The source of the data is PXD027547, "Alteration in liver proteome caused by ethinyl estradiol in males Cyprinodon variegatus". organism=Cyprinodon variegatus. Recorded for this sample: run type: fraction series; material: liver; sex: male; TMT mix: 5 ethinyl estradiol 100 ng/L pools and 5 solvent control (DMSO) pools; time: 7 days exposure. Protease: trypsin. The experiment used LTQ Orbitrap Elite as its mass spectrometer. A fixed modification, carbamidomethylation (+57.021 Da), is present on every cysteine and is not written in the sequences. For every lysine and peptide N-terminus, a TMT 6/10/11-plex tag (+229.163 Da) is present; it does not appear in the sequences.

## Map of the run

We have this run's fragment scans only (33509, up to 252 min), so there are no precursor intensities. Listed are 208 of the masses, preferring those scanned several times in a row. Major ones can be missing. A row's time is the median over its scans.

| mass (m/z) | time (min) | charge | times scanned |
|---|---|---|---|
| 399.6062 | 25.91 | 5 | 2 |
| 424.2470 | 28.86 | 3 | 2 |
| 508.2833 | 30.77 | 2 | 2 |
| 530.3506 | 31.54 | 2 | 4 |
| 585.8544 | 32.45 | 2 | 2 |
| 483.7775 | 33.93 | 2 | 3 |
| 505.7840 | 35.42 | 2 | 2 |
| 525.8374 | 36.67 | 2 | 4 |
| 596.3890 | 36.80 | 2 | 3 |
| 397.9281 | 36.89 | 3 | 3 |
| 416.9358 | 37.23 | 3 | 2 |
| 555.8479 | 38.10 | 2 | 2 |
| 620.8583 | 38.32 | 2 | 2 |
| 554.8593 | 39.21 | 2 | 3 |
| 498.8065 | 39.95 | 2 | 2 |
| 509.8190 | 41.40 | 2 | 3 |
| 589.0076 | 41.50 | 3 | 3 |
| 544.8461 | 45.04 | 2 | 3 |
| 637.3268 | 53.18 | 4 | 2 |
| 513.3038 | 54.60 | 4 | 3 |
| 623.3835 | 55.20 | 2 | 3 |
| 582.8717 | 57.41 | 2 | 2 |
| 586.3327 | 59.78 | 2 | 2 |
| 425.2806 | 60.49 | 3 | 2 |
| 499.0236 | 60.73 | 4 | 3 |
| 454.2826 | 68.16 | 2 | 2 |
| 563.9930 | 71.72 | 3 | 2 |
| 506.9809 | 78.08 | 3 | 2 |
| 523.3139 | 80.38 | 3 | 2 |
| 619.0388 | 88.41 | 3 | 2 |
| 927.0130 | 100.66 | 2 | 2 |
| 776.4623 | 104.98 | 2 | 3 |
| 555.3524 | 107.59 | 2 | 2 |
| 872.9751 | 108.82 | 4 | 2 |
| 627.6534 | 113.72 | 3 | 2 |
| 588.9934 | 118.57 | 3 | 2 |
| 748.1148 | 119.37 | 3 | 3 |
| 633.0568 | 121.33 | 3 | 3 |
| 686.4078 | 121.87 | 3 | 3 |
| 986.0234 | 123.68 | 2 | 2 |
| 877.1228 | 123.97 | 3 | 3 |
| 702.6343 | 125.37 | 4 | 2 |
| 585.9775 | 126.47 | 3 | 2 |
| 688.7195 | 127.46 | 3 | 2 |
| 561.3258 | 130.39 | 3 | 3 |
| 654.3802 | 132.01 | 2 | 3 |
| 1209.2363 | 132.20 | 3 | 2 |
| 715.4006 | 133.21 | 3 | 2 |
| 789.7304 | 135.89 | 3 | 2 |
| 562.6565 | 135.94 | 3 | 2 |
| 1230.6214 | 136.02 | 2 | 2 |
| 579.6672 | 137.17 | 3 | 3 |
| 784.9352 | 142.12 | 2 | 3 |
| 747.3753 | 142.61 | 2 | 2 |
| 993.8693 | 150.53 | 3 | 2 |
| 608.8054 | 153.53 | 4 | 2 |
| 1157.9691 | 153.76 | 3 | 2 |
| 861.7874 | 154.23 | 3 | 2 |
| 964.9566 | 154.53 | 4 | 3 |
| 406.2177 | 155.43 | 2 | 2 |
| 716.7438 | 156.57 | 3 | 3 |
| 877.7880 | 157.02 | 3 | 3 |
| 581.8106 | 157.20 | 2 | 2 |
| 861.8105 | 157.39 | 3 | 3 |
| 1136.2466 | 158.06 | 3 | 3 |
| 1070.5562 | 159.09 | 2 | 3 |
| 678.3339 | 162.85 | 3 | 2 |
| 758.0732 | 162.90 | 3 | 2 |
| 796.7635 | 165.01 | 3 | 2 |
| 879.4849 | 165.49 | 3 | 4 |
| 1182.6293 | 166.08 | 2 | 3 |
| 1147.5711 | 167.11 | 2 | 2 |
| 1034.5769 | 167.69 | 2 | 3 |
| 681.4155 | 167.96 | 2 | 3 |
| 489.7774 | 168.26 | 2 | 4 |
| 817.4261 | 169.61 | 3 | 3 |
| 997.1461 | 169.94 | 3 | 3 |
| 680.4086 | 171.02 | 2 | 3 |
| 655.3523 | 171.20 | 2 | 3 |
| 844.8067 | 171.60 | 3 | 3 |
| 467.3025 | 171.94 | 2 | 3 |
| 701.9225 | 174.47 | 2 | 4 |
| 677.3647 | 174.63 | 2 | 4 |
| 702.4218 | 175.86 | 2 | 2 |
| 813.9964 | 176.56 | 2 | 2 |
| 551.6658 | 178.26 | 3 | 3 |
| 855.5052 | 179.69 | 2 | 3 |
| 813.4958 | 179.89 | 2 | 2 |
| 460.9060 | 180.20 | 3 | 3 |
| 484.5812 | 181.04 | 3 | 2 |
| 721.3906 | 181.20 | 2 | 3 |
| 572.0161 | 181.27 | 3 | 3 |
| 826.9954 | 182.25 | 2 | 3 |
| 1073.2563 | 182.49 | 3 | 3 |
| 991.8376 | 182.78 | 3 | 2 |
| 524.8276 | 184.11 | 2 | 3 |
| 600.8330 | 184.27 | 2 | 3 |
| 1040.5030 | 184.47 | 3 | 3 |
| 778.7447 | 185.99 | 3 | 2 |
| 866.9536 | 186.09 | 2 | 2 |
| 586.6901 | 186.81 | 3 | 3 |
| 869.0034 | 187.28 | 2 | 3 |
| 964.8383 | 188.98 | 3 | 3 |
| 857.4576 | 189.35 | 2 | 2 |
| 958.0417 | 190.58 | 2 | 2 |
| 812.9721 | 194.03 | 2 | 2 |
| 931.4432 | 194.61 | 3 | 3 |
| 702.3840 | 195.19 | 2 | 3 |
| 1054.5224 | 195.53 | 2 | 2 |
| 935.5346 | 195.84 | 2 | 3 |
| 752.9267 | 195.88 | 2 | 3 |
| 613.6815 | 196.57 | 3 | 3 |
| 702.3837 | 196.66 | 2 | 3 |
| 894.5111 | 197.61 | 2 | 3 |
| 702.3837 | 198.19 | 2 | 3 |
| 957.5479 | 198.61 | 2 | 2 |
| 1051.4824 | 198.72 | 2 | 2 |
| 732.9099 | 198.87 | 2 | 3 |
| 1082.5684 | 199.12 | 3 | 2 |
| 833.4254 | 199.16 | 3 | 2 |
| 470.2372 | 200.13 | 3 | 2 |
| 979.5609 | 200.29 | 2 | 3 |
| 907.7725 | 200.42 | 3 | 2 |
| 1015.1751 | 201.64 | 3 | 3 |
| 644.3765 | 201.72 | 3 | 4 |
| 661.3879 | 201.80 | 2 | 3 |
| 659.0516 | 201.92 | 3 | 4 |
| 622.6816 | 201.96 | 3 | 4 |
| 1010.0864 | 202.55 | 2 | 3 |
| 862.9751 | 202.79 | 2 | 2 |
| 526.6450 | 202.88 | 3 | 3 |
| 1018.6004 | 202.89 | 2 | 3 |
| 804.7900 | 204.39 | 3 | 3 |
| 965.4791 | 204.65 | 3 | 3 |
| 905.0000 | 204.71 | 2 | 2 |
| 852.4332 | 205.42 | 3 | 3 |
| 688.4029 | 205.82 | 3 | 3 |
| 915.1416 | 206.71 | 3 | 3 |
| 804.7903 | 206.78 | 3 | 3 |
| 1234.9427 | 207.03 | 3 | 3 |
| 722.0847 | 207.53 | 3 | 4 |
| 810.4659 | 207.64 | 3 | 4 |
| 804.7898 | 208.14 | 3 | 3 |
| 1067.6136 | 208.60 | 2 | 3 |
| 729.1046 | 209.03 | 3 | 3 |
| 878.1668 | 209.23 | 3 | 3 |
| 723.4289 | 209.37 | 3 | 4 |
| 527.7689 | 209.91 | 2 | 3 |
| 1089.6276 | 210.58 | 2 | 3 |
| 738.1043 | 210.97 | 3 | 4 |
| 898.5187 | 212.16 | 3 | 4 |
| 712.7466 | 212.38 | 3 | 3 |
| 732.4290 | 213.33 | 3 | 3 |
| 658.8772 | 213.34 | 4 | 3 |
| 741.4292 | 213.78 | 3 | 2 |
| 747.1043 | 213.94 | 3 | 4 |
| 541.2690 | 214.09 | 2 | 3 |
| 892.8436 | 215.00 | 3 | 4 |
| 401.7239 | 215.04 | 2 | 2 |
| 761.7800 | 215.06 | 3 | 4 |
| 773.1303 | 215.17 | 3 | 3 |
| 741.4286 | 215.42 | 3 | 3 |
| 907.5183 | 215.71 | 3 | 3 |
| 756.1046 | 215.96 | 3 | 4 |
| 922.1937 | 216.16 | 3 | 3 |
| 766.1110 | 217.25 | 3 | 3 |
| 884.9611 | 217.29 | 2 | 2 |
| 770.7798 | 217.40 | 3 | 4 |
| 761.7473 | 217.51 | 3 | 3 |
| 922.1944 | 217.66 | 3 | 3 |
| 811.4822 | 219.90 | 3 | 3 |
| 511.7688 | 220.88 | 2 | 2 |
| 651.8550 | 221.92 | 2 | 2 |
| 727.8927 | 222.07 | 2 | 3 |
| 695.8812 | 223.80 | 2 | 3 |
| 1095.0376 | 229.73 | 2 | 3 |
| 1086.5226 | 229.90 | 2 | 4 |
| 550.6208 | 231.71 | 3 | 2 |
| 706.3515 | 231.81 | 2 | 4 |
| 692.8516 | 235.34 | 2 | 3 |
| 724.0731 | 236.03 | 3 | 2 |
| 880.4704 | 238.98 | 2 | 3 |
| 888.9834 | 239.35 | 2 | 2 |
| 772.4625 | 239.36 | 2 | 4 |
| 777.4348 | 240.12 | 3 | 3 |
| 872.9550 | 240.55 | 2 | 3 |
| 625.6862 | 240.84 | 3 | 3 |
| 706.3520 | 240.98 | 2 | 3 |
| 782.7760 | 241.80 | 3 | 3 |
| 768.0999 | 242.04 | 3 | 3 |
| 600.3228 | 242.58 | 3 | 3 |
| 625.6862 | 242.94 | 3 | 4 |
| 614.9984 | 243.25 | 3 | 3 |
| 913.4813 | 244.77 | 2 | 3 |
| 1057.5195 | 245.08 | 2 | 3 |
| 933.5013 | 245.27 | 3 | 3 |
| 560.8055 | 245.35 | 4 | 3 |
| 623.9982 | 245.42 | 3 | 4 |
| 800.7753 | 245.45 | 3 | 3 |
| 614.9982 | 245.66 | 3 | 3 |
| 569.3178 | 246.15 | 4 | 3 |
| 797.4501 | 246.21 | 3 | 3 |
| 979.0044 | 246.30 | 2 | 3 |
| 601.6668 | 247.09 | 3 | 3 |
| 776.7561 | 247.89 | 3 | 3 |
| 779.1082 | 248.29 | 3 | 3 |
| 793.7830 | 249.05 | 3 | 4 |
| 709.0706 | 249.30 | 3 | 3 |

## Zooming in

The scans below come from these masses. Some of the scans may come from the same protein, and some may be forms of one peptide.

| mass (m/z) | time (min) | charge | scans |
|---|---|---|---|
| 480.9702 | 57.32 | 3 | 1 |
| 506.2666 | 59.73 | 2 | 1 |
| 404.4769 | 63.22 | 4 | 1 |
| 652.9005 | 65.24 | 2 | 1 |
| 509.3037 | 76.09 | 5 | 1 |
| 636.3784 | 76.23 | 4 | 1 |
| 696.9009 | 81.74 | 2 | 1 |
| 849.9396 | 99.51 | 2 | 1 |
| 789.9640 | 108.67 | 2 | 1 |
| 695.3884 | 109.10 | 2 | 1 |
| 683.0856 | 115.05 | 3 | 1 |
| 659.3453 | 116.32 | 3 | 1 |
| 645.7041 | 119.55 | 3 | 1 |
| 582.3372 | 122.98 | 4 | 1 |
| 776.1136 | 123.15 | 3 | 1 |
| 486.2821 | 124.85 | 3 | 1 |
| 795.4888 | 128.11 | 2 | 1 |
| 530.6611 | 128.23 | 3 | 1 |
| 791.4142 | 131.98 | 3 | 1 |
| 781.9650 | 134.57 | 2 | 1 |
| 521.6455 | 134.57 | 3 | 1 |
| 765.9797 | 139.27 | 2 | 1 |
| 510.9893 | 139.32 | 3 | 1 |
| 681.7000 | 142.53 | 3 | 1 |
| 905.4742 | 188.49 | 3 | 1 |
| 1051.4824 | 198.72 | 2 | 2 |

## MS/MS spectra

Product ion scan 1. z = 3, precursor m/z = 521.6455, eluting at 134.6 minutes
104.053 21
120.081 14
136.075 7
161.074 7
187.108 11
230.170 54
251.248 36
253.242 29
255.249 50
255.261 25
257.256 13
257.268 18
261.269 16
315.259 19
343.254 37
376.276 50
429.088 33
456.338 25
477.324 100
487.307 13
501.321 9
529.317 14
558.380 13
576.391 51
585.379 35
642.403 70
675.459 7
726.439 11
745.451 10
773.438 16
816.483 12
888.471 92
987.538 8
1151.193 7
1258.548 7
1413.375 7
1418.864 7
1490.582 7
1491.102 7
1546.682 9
Ion assignments: y1 +K (376.276) | y2 +T (477.324) | y3 +V (576.391) | y4 +V (675.459) | b1 +I (343.254) | b2 +L (456.338) | b3 +E (585.379) | b4 +G (642.403) | b5 +M (773.438) | b6 +D (888.471) | b7 +V (987.538) | y3-H2O (558.380) | a1 (315.259) | a5 (745.451) | immonium M (104.053) | intact tag (230.170)
Assignment: ILEGMDVVTK
Confidence in the match: 0.99

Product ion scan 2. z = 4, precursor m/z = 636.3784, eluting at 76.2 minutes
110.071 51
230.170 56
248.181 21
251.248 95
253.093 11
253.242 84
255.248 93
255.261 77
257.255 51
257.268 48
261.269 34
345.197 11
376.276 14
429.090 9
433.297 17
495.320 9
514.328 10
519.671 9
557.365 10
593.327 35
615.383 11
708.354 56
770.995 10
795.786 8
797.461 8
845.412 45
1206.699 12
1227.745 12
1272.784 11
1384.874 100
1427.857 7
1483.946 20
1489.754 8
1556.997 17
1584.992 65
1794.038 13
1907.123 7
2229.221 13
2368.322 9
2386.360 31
Ion assignments: y1 +K (376.276) | y2 +G (433.297) | y3 +C (593.327) | y4 +D (708.354) | y5 +H (845.412) | b1 +D (345.197) | b6 (1384.874) | b7 +V (1483.946) | b7^3+ (495.320) | b8 +T (1584.992) | a8 (1556.997) | immonium H (110.071) | intact tag (230.170)
Assignment: DKPLKDVTIHDCGK
Confidence in the match: 0.99

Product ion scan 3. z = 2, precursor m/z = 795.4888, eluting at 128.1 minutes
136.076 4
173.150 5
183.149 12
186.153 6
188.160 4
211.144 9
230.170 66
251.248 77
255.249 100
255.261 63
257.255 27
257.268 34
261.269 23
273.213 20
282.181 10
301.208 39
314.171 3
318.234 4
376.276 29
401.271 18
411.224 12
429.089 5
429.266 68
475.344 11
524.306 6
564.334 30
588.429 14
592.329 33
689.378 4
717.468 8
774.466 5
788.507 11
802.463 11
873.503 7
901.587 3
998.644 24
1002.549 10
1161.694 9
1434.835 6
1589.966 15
Ion assignments: y1 +K (376.276) | y2 +V (475.344) | y3 +L (588.429) | y4 +E (717.468) | y5 +A (788.507) | y6 +I (901.587) | y7 +P (998.644) | b1 +A (301.208) | b2 +Q (429.266) | b3 +Y (592.329) | b4 +P (689.378) | b5 +I (802.463) | b6 +A (873.503) | b7 +E (1002.549) | a1 (273.213) | a2 (401.271) | a3 (564.334) | a5 (774.466) | precursor (1589.966) | int PI-CO (183.149) | int PI (211.144) | int PIA (282.181) | int IAE (314.171) | int PIAE (411.224) | int PIAEL (524.306) | immonium Y (136.076) | intact tag (230.170)
Assignment: AQYPIAELVK
Confidence in the match: 0.99

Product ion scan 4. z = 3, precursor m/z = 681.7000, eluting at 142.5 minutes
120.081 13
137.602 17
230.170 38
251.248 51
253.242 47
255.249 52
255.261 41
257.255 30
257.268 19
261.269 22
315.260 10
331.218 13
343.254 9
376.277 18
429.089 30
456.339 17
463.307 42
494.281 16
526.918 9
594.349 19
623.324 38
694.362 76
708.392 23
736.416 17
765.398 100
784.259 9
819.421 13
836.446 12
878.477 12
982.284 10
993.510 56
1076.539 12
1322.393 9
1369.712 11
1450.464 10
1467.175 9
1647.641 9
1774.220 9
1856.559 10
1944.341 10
Ion assignments: y1 +K (376.277) | y2 +S (463.307) | y3 +M (594.349) | y4 +N (708.392) | y5 +Q (836.446) | b1 +T (331.218) | b2 +Y (494.281) | b3 +E (623.324) | b4 +A (694.362) | b5 +A (765.398) | b6 +L (878.477) | b7 +D (993.510) | y5-NH3 (819.421) | b8-H2O (1076.539) | intact tag (230.170)
Assignment: TYEAALDTIQNMSK
Confidence in the match: 0.99

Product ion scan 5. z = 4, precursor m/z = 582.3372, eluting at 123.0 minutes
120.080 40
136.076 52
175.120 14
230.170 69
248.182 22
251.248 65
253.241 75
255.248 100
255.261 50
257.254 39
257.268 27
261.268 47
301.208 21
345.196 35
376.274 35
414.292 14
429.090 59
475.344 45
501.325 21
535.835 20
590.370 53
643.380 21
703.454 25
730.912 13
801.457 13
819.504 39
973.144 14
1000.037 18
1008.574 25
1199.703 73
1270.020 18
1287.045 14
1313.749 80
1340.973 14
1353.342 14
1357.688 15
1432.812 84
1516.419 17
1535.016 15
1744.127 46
Ion assignments: y1 +K (376.274) | y2 +V (475.344) | y3 +D (590.370) | y4 +L (703.454) | b1 +A (301.208) | b2 +I (414.292) | b3 +S (501.325) | b6^2+ +PDK (535.835) | b7 +E (1199.703) | b8 +N (1313.749) | b9^2+ +F (730.912) | immonium F (120.080) | immonium Y (136.076) | intact tag (230.170)
Assignment: AISPDKENFYLDVK
Confidence in the match: 0.99

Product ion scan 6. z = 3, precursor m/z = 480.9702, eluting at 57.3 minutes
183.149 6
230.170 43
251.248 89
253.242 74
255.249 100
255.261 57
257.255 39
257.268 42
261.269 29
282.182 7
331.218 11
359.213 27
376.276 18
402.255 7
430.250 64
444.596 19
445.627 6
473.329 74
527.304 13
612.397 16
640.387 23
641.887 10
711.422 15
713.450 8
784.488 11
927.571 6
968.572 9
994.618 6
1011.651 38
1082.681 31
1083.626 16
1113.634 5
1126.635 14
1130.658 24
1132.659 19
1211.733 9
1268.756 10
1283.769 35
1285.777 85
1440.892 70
Ion assignments: y1 +K (376.276) | y2 +P (473.329) | y7 (1011.651) | y8 +A (1082.681) | b1 +E (359.213) | b2 +A (430.250) | b3 +P (527.304) | b4 +L (640.387) | b5 +A (711.422) | b7 +TR (968.572) | y3-NH3 (612.397) | y4-NH3 (713.450) | y5-NH3 (784.488) | y7-NH3 (994.618) | a1 (331.218) | a2 (402.255) | precursor (1440.892) | int APL (282.182) | intact tag (230.170)
Assignment: EAPLATRPK
Confidence in the match: 0.99

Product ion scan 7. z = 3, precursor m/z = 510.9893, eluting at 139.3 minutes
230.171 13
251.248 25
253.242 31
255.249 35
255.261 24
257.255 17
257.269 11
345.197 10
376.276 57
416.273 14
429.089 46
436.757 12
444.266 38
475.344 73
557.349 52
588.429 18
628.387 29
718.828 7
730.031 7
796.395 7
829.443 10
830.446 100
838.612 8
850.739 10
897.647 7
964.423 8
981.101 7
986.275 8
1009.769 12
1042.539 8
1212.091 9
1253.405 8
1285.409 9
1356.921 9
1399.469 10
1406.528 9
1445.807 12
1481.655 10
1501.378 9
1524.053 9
Ion assignments: y1 +K (376.276) | y2 +V (475.344) | y3 +L (588.429) | b1 +D (345.197) | b2 +V (444.266) | b3 +L (557.349) | b4 +A (628.387) | b6 +SD (830.446) | a2 (416.273) | intact tag (230.171)
Assignment: DVLASDLLVK
Confidence in the match: 0.99

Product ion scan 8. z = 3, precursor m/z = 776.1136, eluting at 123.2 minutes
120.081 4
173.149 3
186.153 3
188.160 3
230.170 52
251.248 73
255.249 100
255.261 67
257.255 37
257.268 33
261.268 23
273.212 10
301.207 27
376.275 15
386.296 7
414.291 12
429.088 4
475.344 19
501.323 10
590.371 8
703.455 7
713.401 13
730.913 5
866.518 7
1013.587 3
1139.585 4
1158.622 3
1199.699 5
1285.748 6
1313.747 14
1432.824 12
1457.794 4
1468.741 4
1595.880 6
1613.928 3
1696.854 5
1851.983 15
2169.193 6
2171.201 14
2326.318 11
The same neutral mass as scan 5, at another charge and at about the same time. Shared peaks include that scan's b3, b7, b8, b9^2+, y1, y2, y3 and y4.
Ion assignments: y1 +K (376.275) | y2 +V (475.344) | y3 +D (590.371) | y4 +L (703.455) | y5 +Y (866.518) | y6 +F (1013.587) | y9 +KEN (1613.928) | b1 +A (301.207) | b2 +I (414.291) | b3 +S (501.323) | b5 +PD (713.401) | b7 +KE (1199.699) | b8 +N (1313.747) | b9^2+ +F (730.913) | b12 +YLD (1851.983) | a1 (273.212) | a2 (386.296) | a8 (1285.748) | precursor (2326.318) | immonium F (120.081) | intact tag (230.170)
Assignment: AISPDKENFYLDVK
Confidence in the match: 0.99

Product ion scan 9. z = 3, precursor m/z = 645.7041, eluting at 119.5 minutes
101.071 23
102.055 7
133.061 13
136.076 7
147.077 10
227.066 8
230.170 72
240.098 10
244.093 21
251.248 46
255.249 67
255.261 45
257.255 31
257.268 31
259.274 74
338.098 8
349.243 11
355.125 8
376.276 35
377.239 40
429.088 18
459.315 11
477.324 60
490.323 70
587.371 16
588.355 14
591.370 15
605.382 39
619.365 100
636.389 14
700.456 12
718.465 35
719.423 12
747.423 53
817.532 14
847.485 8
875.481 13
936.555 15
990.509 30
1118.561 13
Ion assignments: y1 +K (376.276) | y2 +T (477.324) | b1 +F (377.239) | b2 +L (490.323) | b3 +E (619.365) | b4 +Q (747.423) | b5 +Q (875.481) | y2-H2O (459.315) | y3-H2O (588.355) | a1 (349.243) | a3 (591.370) | a5 (847.485) | immonium Q (101.071) | immonium E (102.055) | intact tag (230.170)
Assignment: FLEQQNQVLETK
Confidence in the match: 0.99

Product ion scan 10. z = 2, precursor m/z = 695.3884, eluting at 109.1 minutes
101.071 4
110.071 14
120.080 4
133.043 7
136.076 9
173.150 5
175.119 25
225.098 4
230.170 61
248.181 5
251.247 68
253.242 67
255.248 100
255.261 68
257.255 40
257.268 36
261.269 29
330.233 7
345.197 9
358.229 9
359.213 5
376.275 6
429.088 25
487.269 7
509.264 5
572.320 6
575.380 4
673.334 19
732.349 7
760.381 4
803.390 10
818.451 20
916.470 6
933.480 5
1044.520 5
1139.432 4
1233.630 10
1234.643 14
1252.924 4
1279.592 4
Ion assignments: y1 +R (175.119) | y7 (818.451) | y8 +D (933.480) | b1 +Q (358.229) | b3 +VD (572.320) | b4 +C (732.349) | b5 +A (803.390) | b6 +L (916.470) | a1 (330.233) | immonium Q (101.071) | immonium C(cam) (133.043) | intact tag (230.170)
Assignment: QVDCALSLVR
Confidence in the match: 0.90

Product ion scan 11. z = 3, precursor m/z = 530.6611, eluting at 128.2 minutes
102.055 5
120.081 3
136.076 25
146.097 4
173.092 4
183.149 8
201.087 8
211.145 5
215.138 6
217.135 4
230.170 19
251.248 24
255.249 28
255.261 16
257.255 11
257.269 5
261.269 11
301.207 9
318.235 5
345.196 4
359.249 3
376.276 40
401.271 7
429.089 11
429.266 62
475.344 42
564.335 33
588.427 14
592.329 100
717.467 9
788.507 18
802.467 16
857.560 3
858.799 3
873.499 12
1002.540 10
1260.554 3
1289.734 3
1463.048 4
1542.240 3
The same neutral mass as scan 3, in a different charge state and at about the same time. Shared peaks include that scan's b5, b6, b7, y1, y2, y3, y4 and y5.
Ion assignments: y1 +K (376.276) | y2 +V (475.344) | y3 +L (588.427) | y4 +E (717.467) | y5 +A (788.507) | b1 +A (301.207) | b2 +Q (429.266) | b3 +Y (592.329) | b5 +PI (802.467) | b6 +A (873.499) | b7 +E (1002.540) | y1-NH3 (359.249) | a2 (401.271) | a3 (564.335) | int AE-CO (173.092) | int PI-CO (183.149) | int AE (201.087) | int PI (211.145) | immonium E (102.055) | immonium Y (136.076) | intact tag (230.170)
Assignment: AQYPIAELVK
Confidence in the match: 0.99

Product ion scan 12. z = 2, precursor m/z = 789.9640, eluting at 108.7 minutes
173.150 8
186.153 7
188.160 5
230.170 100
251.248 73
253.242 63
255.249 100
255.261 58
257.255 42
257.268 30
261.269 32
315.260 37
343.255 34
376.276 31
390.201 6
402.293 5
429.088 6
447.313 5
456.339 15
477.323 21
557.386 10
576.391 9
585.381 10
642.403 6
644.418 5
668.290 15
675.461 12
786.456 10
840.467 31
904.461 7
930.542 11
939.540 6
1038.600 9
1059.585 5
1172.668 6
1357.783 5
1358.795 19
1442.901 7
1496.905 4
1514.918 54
Relative to scan 1, this peptide measures about 16.00 Da heavier. Shared peaks include that scan's b1, b2, b3, b4, y1, y2, y3 and y4. Moved by the same mass: scan 1's b6 to 904.461.
Ion assignments: y1 +K (376.276) | y2 +T (477.323) | y3 +V (576.391) | y4 +V (675.461) | b1 +I (343.255) | b2 +L (456.339) | b3 +E (585.381) | b4 +G (642.403) | b6 +M[Oxidation]D (904.461) | y7-CH4SO (930.542) | y8-CH4SO (1059.585) | y9-CH4SO (1172.668) | b6-CH4SO (840.467) | b7-CH4SO (939.540) | b8-CH4SO (1038.600) | a1 (315.260) | a3 (557.386) | intact tag (230.170)
Assignment: ILEGM[Oxidation]DVVTK
Confidence in the match: 0.99

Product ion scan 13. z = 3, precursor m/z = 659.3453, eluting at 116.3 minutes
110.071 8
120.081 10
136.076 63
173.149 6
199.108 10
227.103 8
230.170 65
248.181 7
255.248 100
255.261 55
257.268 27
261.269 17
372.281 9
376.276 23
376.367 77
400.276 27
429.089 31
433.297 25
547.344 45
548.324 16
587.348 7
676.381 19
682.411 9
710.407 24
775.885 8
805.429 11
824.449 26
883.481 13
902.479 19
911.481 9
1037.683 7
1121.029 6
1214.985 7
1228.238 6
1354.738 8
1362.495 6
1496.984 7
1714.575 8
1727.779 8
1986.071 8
Ion assignments: y1 +K (376.276) | y2 +G (433.297) | y3 +D (548.324) | y4 +Q (676.381) | y5 +E (805.429) | y6 +P (902.479) | b2 +GL (400.276) | b3 +F (547.344) | b4 +Y (710.407) | b5 +N (824.449) | b6 +S (911.481) | a2 (372.281) | a4 (682.411) | a6 (883.481) | immonium F (120.081) | immonium Y (136.076) | intact tag (230.170)
Assignment: GLFYNSYPEQDGK
Confidence in the match: 0.99

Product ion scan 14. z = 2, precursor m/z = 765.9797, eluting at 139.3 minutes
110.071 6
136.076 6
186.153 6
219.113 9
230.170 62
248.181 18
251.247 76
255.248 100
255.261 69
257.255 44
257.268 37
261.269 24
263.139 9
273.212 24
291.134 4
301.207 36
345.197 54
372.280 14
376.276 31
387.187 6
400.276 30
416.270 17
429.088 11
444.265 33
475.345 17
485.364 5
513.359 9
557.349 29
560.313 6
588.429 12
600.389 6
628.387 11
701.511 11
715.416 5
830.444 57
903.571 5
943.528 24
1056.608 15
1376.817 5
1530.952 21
The same neutral mass as scan 7, in a different charge state and at about the same time. The peaks in common include scan 7's b1, b2, b3, b4, b6, y1, y2 and y3.
Ion assignments: y1 +K (376.276) | y2 +V (475.345) | y3 +L (588.429) | y4 +L (701.511) | y6 +SD (903.571) | b1 +D (345.197) | b2 +V (444.265) | b3 +L (557.349) | b4 +A (628.387) | b5 +S (715.416) | b6 +D (830.444) | b7 +L (943.528) | b8 +L (1056.608) | a2 (416.270) | a4 (600.389) | precursor (1530.952) | int LASD (387.187) | intact tag (230.170)
Assignment: DVLASDLLVK
Confidence in the match: 0.99

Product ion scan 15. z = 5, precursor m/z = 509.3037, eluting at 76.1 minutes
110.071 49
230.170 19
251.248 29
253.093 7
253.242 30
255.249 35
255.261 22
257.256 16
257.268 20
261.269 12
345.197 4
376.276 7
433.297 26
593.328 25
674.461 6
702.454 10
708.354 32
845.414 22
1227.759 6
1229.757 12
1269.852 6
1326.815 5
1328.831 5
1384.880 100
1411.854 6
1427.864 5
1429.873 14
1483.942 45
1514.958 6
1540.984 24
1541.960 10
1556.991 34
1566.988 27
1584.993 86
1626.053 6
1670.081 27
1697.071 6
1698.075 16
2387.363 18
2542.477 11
The same neutral mass as scan 2, in a different charge state and at about the same time. Shared peaks include that scan's b6, b7, b8, y1, y2, y3, y4 and y5.
Ion assignments: y1 +K (376.276) | y2 +G (433.297) | y3 +C (593.328) | y4 +D (708.354) | y5 +H (845.414) | b1 +D (345.197) | b2 +K (702.454) | b5 +PLK (1269.852) | b6 +D (1384.880) | b7 +V (1483.942) | b8 +T (1584.993) | b9 +I (1698.075) | b8-H2O (1566.988) | a2 (674.461) | a8 (1556.991) | a9 (1670.081) | precursor (2542.477) | int HD (253.093) | immonium H (110.071) | intact tag (230.170)
Assignment: DKPLKDVTIHDCGK
Confidence in the match: 0.99

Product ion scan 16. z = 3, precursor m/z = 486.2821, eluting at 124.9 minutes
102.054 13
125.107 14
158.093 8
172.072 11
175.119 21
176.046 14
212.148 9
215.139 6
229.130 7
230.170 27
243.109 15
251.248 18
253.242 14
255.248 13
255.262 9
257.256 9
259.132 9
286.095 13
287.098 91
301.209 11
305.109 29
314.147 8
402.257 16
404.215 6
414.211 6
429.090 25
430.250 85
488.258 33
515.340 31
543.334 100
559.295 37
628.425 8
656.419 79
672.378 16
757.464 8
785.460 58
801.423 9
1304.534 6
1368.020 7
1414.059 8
Ion assignments: y1 +R (175.119) | b1 +A (301.209) | b2 +E (430.250) | b3 +L (543.334) | b4 +I (656.419) | b5 +E (785.460) | y1-NH3 (158.093) | a2 (402.257) | a3 (515.340) | a4 (628.425) | a5 (757.464) | int LT (215.139) | immonium E (102.054) | intact tag (230.170)
Assignment: AELIEDPALTR
Confidence in the match: 0.90

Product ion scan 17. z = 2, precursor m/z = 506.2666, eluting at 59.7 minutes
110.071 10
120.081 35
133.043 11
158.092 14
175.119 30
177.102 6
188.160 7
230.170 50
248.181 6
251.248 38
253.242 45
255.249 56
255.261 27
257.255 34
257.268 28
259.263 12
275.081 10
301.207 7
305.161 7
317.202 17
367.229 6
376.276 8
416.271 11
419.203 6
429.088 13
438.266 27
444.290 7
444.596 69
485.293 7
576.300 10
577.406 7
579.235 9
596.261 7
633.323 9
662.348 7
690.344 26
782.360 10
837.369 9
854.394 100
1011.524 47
Ion assignments: y1 +R (175.119) | y5 (596.261) | b1 +S (317.202) | b2 +V (416.271) | b3 +C (576.300) | b4 +G (633.323) | b5 +G (690.344) | y1-NH3 (158.092) | y2-NH3 (305.161) | y4-NH3 (419.203) | y5-NH3 (579.235) | a5 (662.348) | precursor (1011.524) | int CGG (275.081) | immonium F (120.081) | immonium C(cam) (133.043) | intact tag (230.170)
Assignment: SVCGGFR
Confidence in the match: 0.99

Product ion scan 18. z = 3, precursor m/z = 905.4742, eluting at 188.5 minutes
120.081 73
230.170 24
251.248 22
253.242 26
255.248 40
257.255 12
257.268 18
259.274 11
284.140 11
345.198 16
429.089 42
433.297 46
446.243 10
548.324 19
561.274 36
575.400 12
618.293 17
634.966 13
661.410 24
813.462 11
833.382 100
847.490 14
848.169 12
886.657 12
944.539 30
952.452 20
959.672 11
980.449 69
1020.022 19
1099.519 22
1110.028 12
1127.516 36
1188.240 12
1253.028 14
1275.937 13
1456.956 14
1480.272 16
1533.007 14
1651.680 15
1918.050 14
Ion assignments: y2 +GK (433.297) | y3 +D (548.324) | y4 +L (661.410) | y5 +W (847.490) | y6 +P (944.539) | b1 +D (345.198) | b2 +T (446.243) | b3 +N[Deamidated] (561.274) | b4 +G (618.293) | b6 +SQ (833.382) | b7 +F (980.449) | b8 +F (1127.516) | a7 (952.452) | a8 (1099.519) | int PW (284.140) | immonium F (120.081) | intact tag (230.170)
Assignment: DTN[Deamidated]GSQFFITTVQTPWLDGK
Confidence in the match: 0.99

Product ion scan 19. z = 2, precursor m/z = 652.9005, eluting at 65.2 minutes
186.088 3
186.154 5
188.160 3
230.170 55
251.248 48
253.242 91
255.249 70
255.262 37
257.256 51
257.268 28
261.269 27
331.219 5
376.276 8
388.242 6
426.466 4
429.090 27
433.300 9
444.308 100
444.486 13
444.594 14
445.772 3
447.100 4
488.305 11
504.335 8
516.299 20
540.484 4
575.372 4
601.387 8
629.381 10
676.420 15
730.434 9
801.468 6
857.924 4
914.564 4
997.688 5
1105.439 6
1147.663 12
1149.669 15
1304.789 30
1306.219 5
Ion assignments: y1 +K (376.276) | y2 +G (433.300) | y3 +A (504.335) | y4 +A (575.372) | y5 +T (676.420) | b1 +T (331.219) | b2 +G (388.242) | b3 +Q (516.299) | b4 +I (629.381) | b5 +T (730.434) | b6 +A (801.468) | a3 (488.305) | a4 (601.387) | precursor (1304.789) | intact tag (230.170)
Assignment: TGQITAAGK
Confidence in the match: 0.90

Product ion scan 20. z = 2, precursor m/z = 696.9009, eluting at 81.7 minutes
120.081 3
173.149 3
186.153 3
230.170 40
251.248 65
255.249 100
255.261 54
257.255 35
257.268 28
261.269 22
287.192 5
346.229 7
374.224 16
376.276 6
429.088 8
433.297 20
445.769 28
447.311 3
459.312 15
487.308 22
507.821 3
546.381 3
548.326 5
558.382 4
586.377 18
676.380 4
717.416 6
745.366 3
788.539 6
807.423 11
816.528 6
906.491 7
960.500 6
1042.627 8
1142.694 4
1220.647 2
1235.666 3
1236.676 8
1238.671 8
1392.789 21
Ion assignments: y1 +K (376.276) | y2 +G (433.297) | y3 +N[Deamidated] (548.326) | y4 +Q (676.380) | y5 +M (807.423) | y6 +V (906.491) | b1 +G (287.192) | b2 +S (374.224) | b3 +I (487.308) | b4 +V (586.377) | b5 +M (717.416) | b7 +QN[Deamidated] (960.500) | a2 (346.229) | a3 (459.312) | a4 (558.382) | precursor (1392.789) | intact tag (230.170)
Assignment: GSIVMQN[Deamidated]GK
Confidence in the match: 0.99

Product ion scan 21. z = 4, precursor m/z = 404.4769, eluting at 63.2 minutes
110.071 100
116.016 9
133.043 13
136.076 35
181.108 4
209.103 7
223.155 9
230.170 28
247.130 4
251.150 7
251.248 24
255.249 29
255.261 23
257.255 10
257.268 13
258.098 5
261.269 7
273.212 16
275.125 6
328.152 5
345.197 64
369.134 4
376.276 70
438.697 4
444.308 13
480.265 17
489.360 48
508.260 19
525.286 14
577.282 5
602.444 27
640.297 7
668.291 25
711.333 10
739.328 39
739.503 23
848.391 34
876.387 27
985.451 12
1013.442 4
Ion assignments: y1 +K (376.276) | y2 +L (489.360) | y3 +L (602.444) | y4 +H (739.503) | b1 +D (345.197) | b2 +Y (508.260) | b3 +C (668.291) | b4 +A (739.328) | b5 +H (876.387) | b5^2+ (438.697) | b6 +H (1013.442) | a2 (480.265) | a3 (640.297) | a4 (711.333) | a5 (848.391) | a6 (985.451) | int AH-CO (181.108) | int AH (209.103) | int HL-CO (223.155) | int HH-CO (247.130) | int HL (251.150) | int HH (275.125) | int CAH (369.134) | immonium H (110.071) | immonium C(cam) (133.043) | immonium Y (136.076) | intact tag (230.170)
Assignment: DYCAHHLLK
Confidence in the match: 0.99

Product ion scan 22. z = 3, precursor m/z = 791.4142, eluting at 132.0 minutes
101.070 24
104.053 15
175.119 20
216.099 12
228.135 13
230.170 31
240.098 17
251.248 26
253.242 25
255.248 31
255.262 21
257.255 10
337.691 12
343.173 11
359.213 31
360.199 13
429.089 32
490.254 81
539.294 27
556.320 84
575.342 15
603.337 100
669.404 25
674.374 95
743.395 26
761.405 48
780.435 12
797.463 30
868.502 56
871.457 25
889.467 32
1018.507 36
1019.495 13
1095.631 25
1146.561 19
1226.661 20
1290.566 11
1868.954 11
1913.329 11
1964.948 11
Ion assignments: y1 +R (175.119) | y3 +GQ (360.199) | y5 +PV (556.320) | y6 +L (669.404) | y7 +Q (797.463) | y8 +A (868.502) | y10 +NL (1095.631) | y11 +M (1226.661) | b1 +E (359.213) | b2 +M (490.254) | b3 +I (603.337) | b4 +A (674.374) | b5 +S (761.405) | b6 +Q (889.467) | b7 +E (1018.507) | b8 +Q (1146.561) | y3-NH3 (343.173) | y5-NH3 (539.294) | y7-NH3 (780.435) | b5-H2O (743.395) | b6-H2O (871.457) | a3 (575.342) | int SQ (216.099) | int NL (228.135) | immonium Q (101.070) | immonium M (104.053) | intact tag (230.170)
Assignment: EMIASQEQMNLAQLPVGQR
Confidence in the match: 0.99

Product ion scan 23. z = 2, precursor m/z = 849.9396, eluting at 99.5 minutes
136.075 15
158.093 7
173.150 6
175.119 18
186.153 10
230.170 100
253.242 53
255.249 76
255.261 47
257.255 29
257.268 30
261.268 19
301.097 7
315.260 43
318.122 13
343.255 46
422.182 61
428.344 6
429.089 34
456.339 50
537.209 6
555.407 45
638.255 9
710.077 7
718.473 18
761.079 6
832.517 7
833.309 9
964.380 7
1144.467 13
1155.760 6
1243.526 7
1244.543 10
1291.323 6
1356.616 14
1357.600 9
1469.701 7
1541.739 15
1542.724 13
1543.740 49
Ion assignments: y1 +R (175.119) | y3 +SC (422.182) | y4 +D (537.209) | y5 +T (638.255) | y9 (1144.467) | y10 +V (1243.526) | y11 +L (1356.616) | b1 +L (343.255) | b2 +L (456.339) | b3 +V (555.407) | b4 +Y (718.473) | b5 +N (832.517) | y1-NH3 (158.093) | y2-NH3 (318.122) | y8-NH3 (964.380) | a1 (315.260) | a2 (428.344) | immonium Y (136.075) | intact tag (230.170)
Assignment: LLVYNTQTDSCR
Confidence in the match: 0.99

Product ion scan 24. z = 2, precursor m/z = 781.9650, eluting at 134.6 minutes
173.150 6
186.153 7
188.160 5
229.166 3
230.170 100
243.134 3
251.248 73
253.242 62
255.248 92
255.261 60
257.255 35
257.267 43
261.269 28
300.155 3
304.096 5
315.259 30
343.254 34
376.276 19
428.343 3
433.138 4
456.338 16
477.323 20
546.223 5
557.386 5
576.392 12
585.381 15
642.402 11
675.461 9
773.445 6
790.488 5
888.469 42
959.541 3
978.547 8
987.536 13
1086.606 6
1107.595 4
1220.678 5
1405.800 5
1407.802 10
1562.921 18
The same neutral mass as scan 1, in a different charge state and at about the same time. The peaks in common include that scan's b4, b5, b6, b7, y1, y2, y3 and y4.
Ion assignments: y1 +K (376.276) | y2 +T (477.323) | y3 +V (576.392) | y4 +V (675.461) | y5 +D (790.488) | y7 +GM (978.547) | y8 +E (1107.595) | y9 +L (1220.678) | b1 +I (343.254) | b2 +L (456.338) | b3 +E (585.381) | b4 +G (642.402) | b5 +M (773.445) | b6 +D (888.469) | b7 +V (987.536) | b8 +V (1086.606) | a1 (315.259) | a2 (428.343) | a3 (557.386) | a7 (959.541) | precursor (1562.921) | int LEG (300.155) | int GMD (304.096) | int EGMD (433.138) | intact tag (230.170)
Assignment: ILEGMDVVTK
Confidence in the match: 0.99

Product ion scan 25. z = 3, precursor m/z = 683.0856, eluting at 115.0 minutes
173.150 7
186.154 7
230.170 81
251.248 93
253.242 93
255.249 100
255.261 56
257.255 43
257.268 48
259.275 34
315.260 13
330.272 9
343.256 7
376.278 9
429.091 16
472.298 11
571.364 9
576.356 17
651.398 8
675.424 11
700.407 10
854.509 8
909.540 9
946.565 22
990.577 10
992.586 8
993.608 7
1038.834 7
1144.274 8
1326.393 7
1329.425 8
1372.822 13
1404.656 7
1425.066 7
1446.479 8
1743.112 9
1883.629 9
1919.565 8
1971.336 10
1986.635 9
Ion assignments: y3 +AKE (576.356) | y4 +V (675.424) | y7 +PFA (990.577) | b1 +I (343.256) | b2 +E (472.298) | b3 +V (571.364) | b4 +E (700.407) | b7^2+ +KPF (651.398) | b8 +A (1372.822) | a1 (315.260) | intact tag (230.170)
Assignment: IEVEKPFAVAKE
Confidence in the match: 0.90

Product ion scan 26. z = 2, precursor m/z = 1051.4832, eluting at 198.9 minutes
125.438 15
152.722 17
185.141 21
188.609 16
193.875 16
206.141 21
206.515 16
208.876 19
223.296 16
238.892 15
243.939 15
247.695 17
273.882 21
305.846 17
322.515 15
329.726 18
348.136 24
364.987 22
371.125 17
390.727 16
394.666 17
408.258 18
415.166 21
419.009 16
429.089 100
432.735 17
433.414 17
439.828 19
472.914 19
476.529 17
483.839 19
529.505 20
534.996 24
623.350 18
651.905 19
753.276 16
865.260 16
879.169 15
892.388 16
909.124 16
Ion assignments: no assignments
Assignment: unidentified

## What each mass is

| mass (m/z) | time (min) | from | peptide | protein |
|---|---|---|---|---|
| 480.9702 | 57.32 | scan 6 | EAPLATRPK | NADH dehydrogenase [ubiquinone] 1 beta subcomplex subunit 4 (A0A3Q2CKD4) |
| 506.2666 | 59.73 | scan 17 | SVCGGFR | - |
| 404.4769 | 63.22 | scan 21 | DYCAHHLLK | NADH dehydrogenase [ubiquinone] 1 beta subcomplex subunit 7 (A0A3Q2DYE1) |
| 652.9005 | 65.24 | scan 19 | TGQITAAGK | NAD(P) transhydrogenase, mitochondrial (A0A3Q2D1J0) |
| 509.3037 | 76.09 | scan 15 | DKPLKDVTIHDCGK | Peptidyl-prolyl cis-trans isomerase (A0A3Q2C785) |
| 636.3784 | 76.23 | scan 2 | DKPLKDVTIHDCGK | Peptidyl-prolyl cis-trans isomerase (A0A3Q2C785) |
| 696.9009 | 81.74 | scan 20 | GSIVMQN[Deamidated]GK | NAD(P) transhydrogenase, mitochondrial (A0A3Q2D1J0) |
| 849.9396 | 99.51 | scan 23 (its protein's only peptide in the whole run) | LLVYNTQTDSCR | Golgi reassembly stacking protein 1a (A0A3Q2D3N8) (rests on one peptide) |
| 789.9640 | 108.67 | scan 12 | ILEGM[Oxidation]DVVTK | Peptidyl-prolyl cis-trans isomerase (A0A3Q2C785) |
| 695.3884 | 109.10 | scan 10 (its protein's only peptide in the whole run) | QVDCALSLVR | NBAS subunit of NRZ tethering complex (A0A3Q2GPW6) (rests on one peptide) |
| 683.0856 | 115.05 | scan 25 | IEVEKPFAVAKE | Peptidyl-prolyl cis-trans isomerase (A0A3Q2C785) |
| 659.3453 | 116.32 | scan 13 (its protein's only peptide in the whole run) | GLFYNSYPEQDGK | Prolyl endopeptidase (A0A3Q2C866) (rests on one peptide) |
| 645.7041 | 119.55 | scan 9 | FLEQQNQVLETK | - |
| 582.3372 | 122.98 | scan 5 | AISPDKENFYLDVK | NAD(P) transhydrogenase, mitochondrial (A0A3Q2D1J0) |
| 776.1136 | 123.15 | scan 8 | AISPDKENFYLDVK | NAD(P) transhydrogenase, mitochondrial (A0A3Q2D1J0) |
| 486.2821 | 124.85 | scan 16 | AELIEDPALTR | NADH dehydrogenase [ubiquinone] 1 beta subcomplex subunit 4 (A0A3Q2CKD4) |
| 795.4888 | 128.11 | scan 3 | AQYPIAELVK | NAD(P) transhydrogenase, mitochondrial (A0A3Q2D1J0) |
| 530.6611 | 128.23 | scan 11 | AQYPIAELVK | NAD(P) transhydrogenase, mitochondrial (A0A3Q2D1J0) |
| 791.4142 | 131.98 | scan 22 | EMIASQEQMNLAQLPVGQR | NADH dehydrogenase [ubiquinone] 1 beta subcomplex subunit 7 (A0A3Q2DYE1) |
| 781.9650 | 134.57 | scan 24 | ILEGMDVVTK | Peptidyl-prolyl cis-trans isomerase (A0A3Q2C785) |
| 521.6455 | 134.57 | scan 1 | ILEGMDVVTK | Peptidyl-prolyl cis-trans isomerase (A0A3Q2C785) |
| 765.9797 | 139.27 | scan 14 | DVLASDLLVK | NAD(P) transhydrogenase, mitochondrial (A0A3Q2D1J0) |
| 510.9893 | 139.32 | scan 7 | DVLASDLLVK | NAD(P) transhydrogenase, mitochondrial (A0A3Q2D1J0) |
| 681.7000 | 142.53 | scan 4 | TYEAALDTIQNMSK | Proteasome 26S subunit, non-ATPase 11 (A0A3Q2FWU3) |
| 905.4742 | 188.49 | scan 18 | DTN[Deamidated]GSQFFITTVQTPWLDGK | Peptidyl-prolyl cis-trans isomerase (A0A3Q2C785) |
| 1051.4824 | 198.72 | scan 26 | no label | - |

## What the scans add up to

- Scans 1, 2, 12, 15, 18, 24 and 25: 4 peptides of Peptidyl-prolyl cis-trans isomerase (A0A3Q2C785). These scans cover residues 146-165, 172-181 and 191-216 of its 216 residues.
- Scans 3, 5, 7, 8, 11, 14, 19 and 20: 5 peptides of NAD(P) transhydrogenase, mitochondrial (A0A3Q2D1J0). These scans cover residues 119-128, 217-225, 399-412, 426-434 and 941-950 of its 1087 residues.
- Scans 6 and 16: 2 peptides of NADH dehydrogenase [ubiquinone] 1 beta subcomplex subunit 4 (A0A3Q2CKD4). These scans cover residues 29-37 and 79-89 of its 150 residues.
- Scans 21 and 22: 2 peptides of NADH dehydrogenase [ubiquinone] 1 beta subcomplex subunit 7 (A0A3Q2DYE1). These scans cover residues 38-65 of its 122 residues.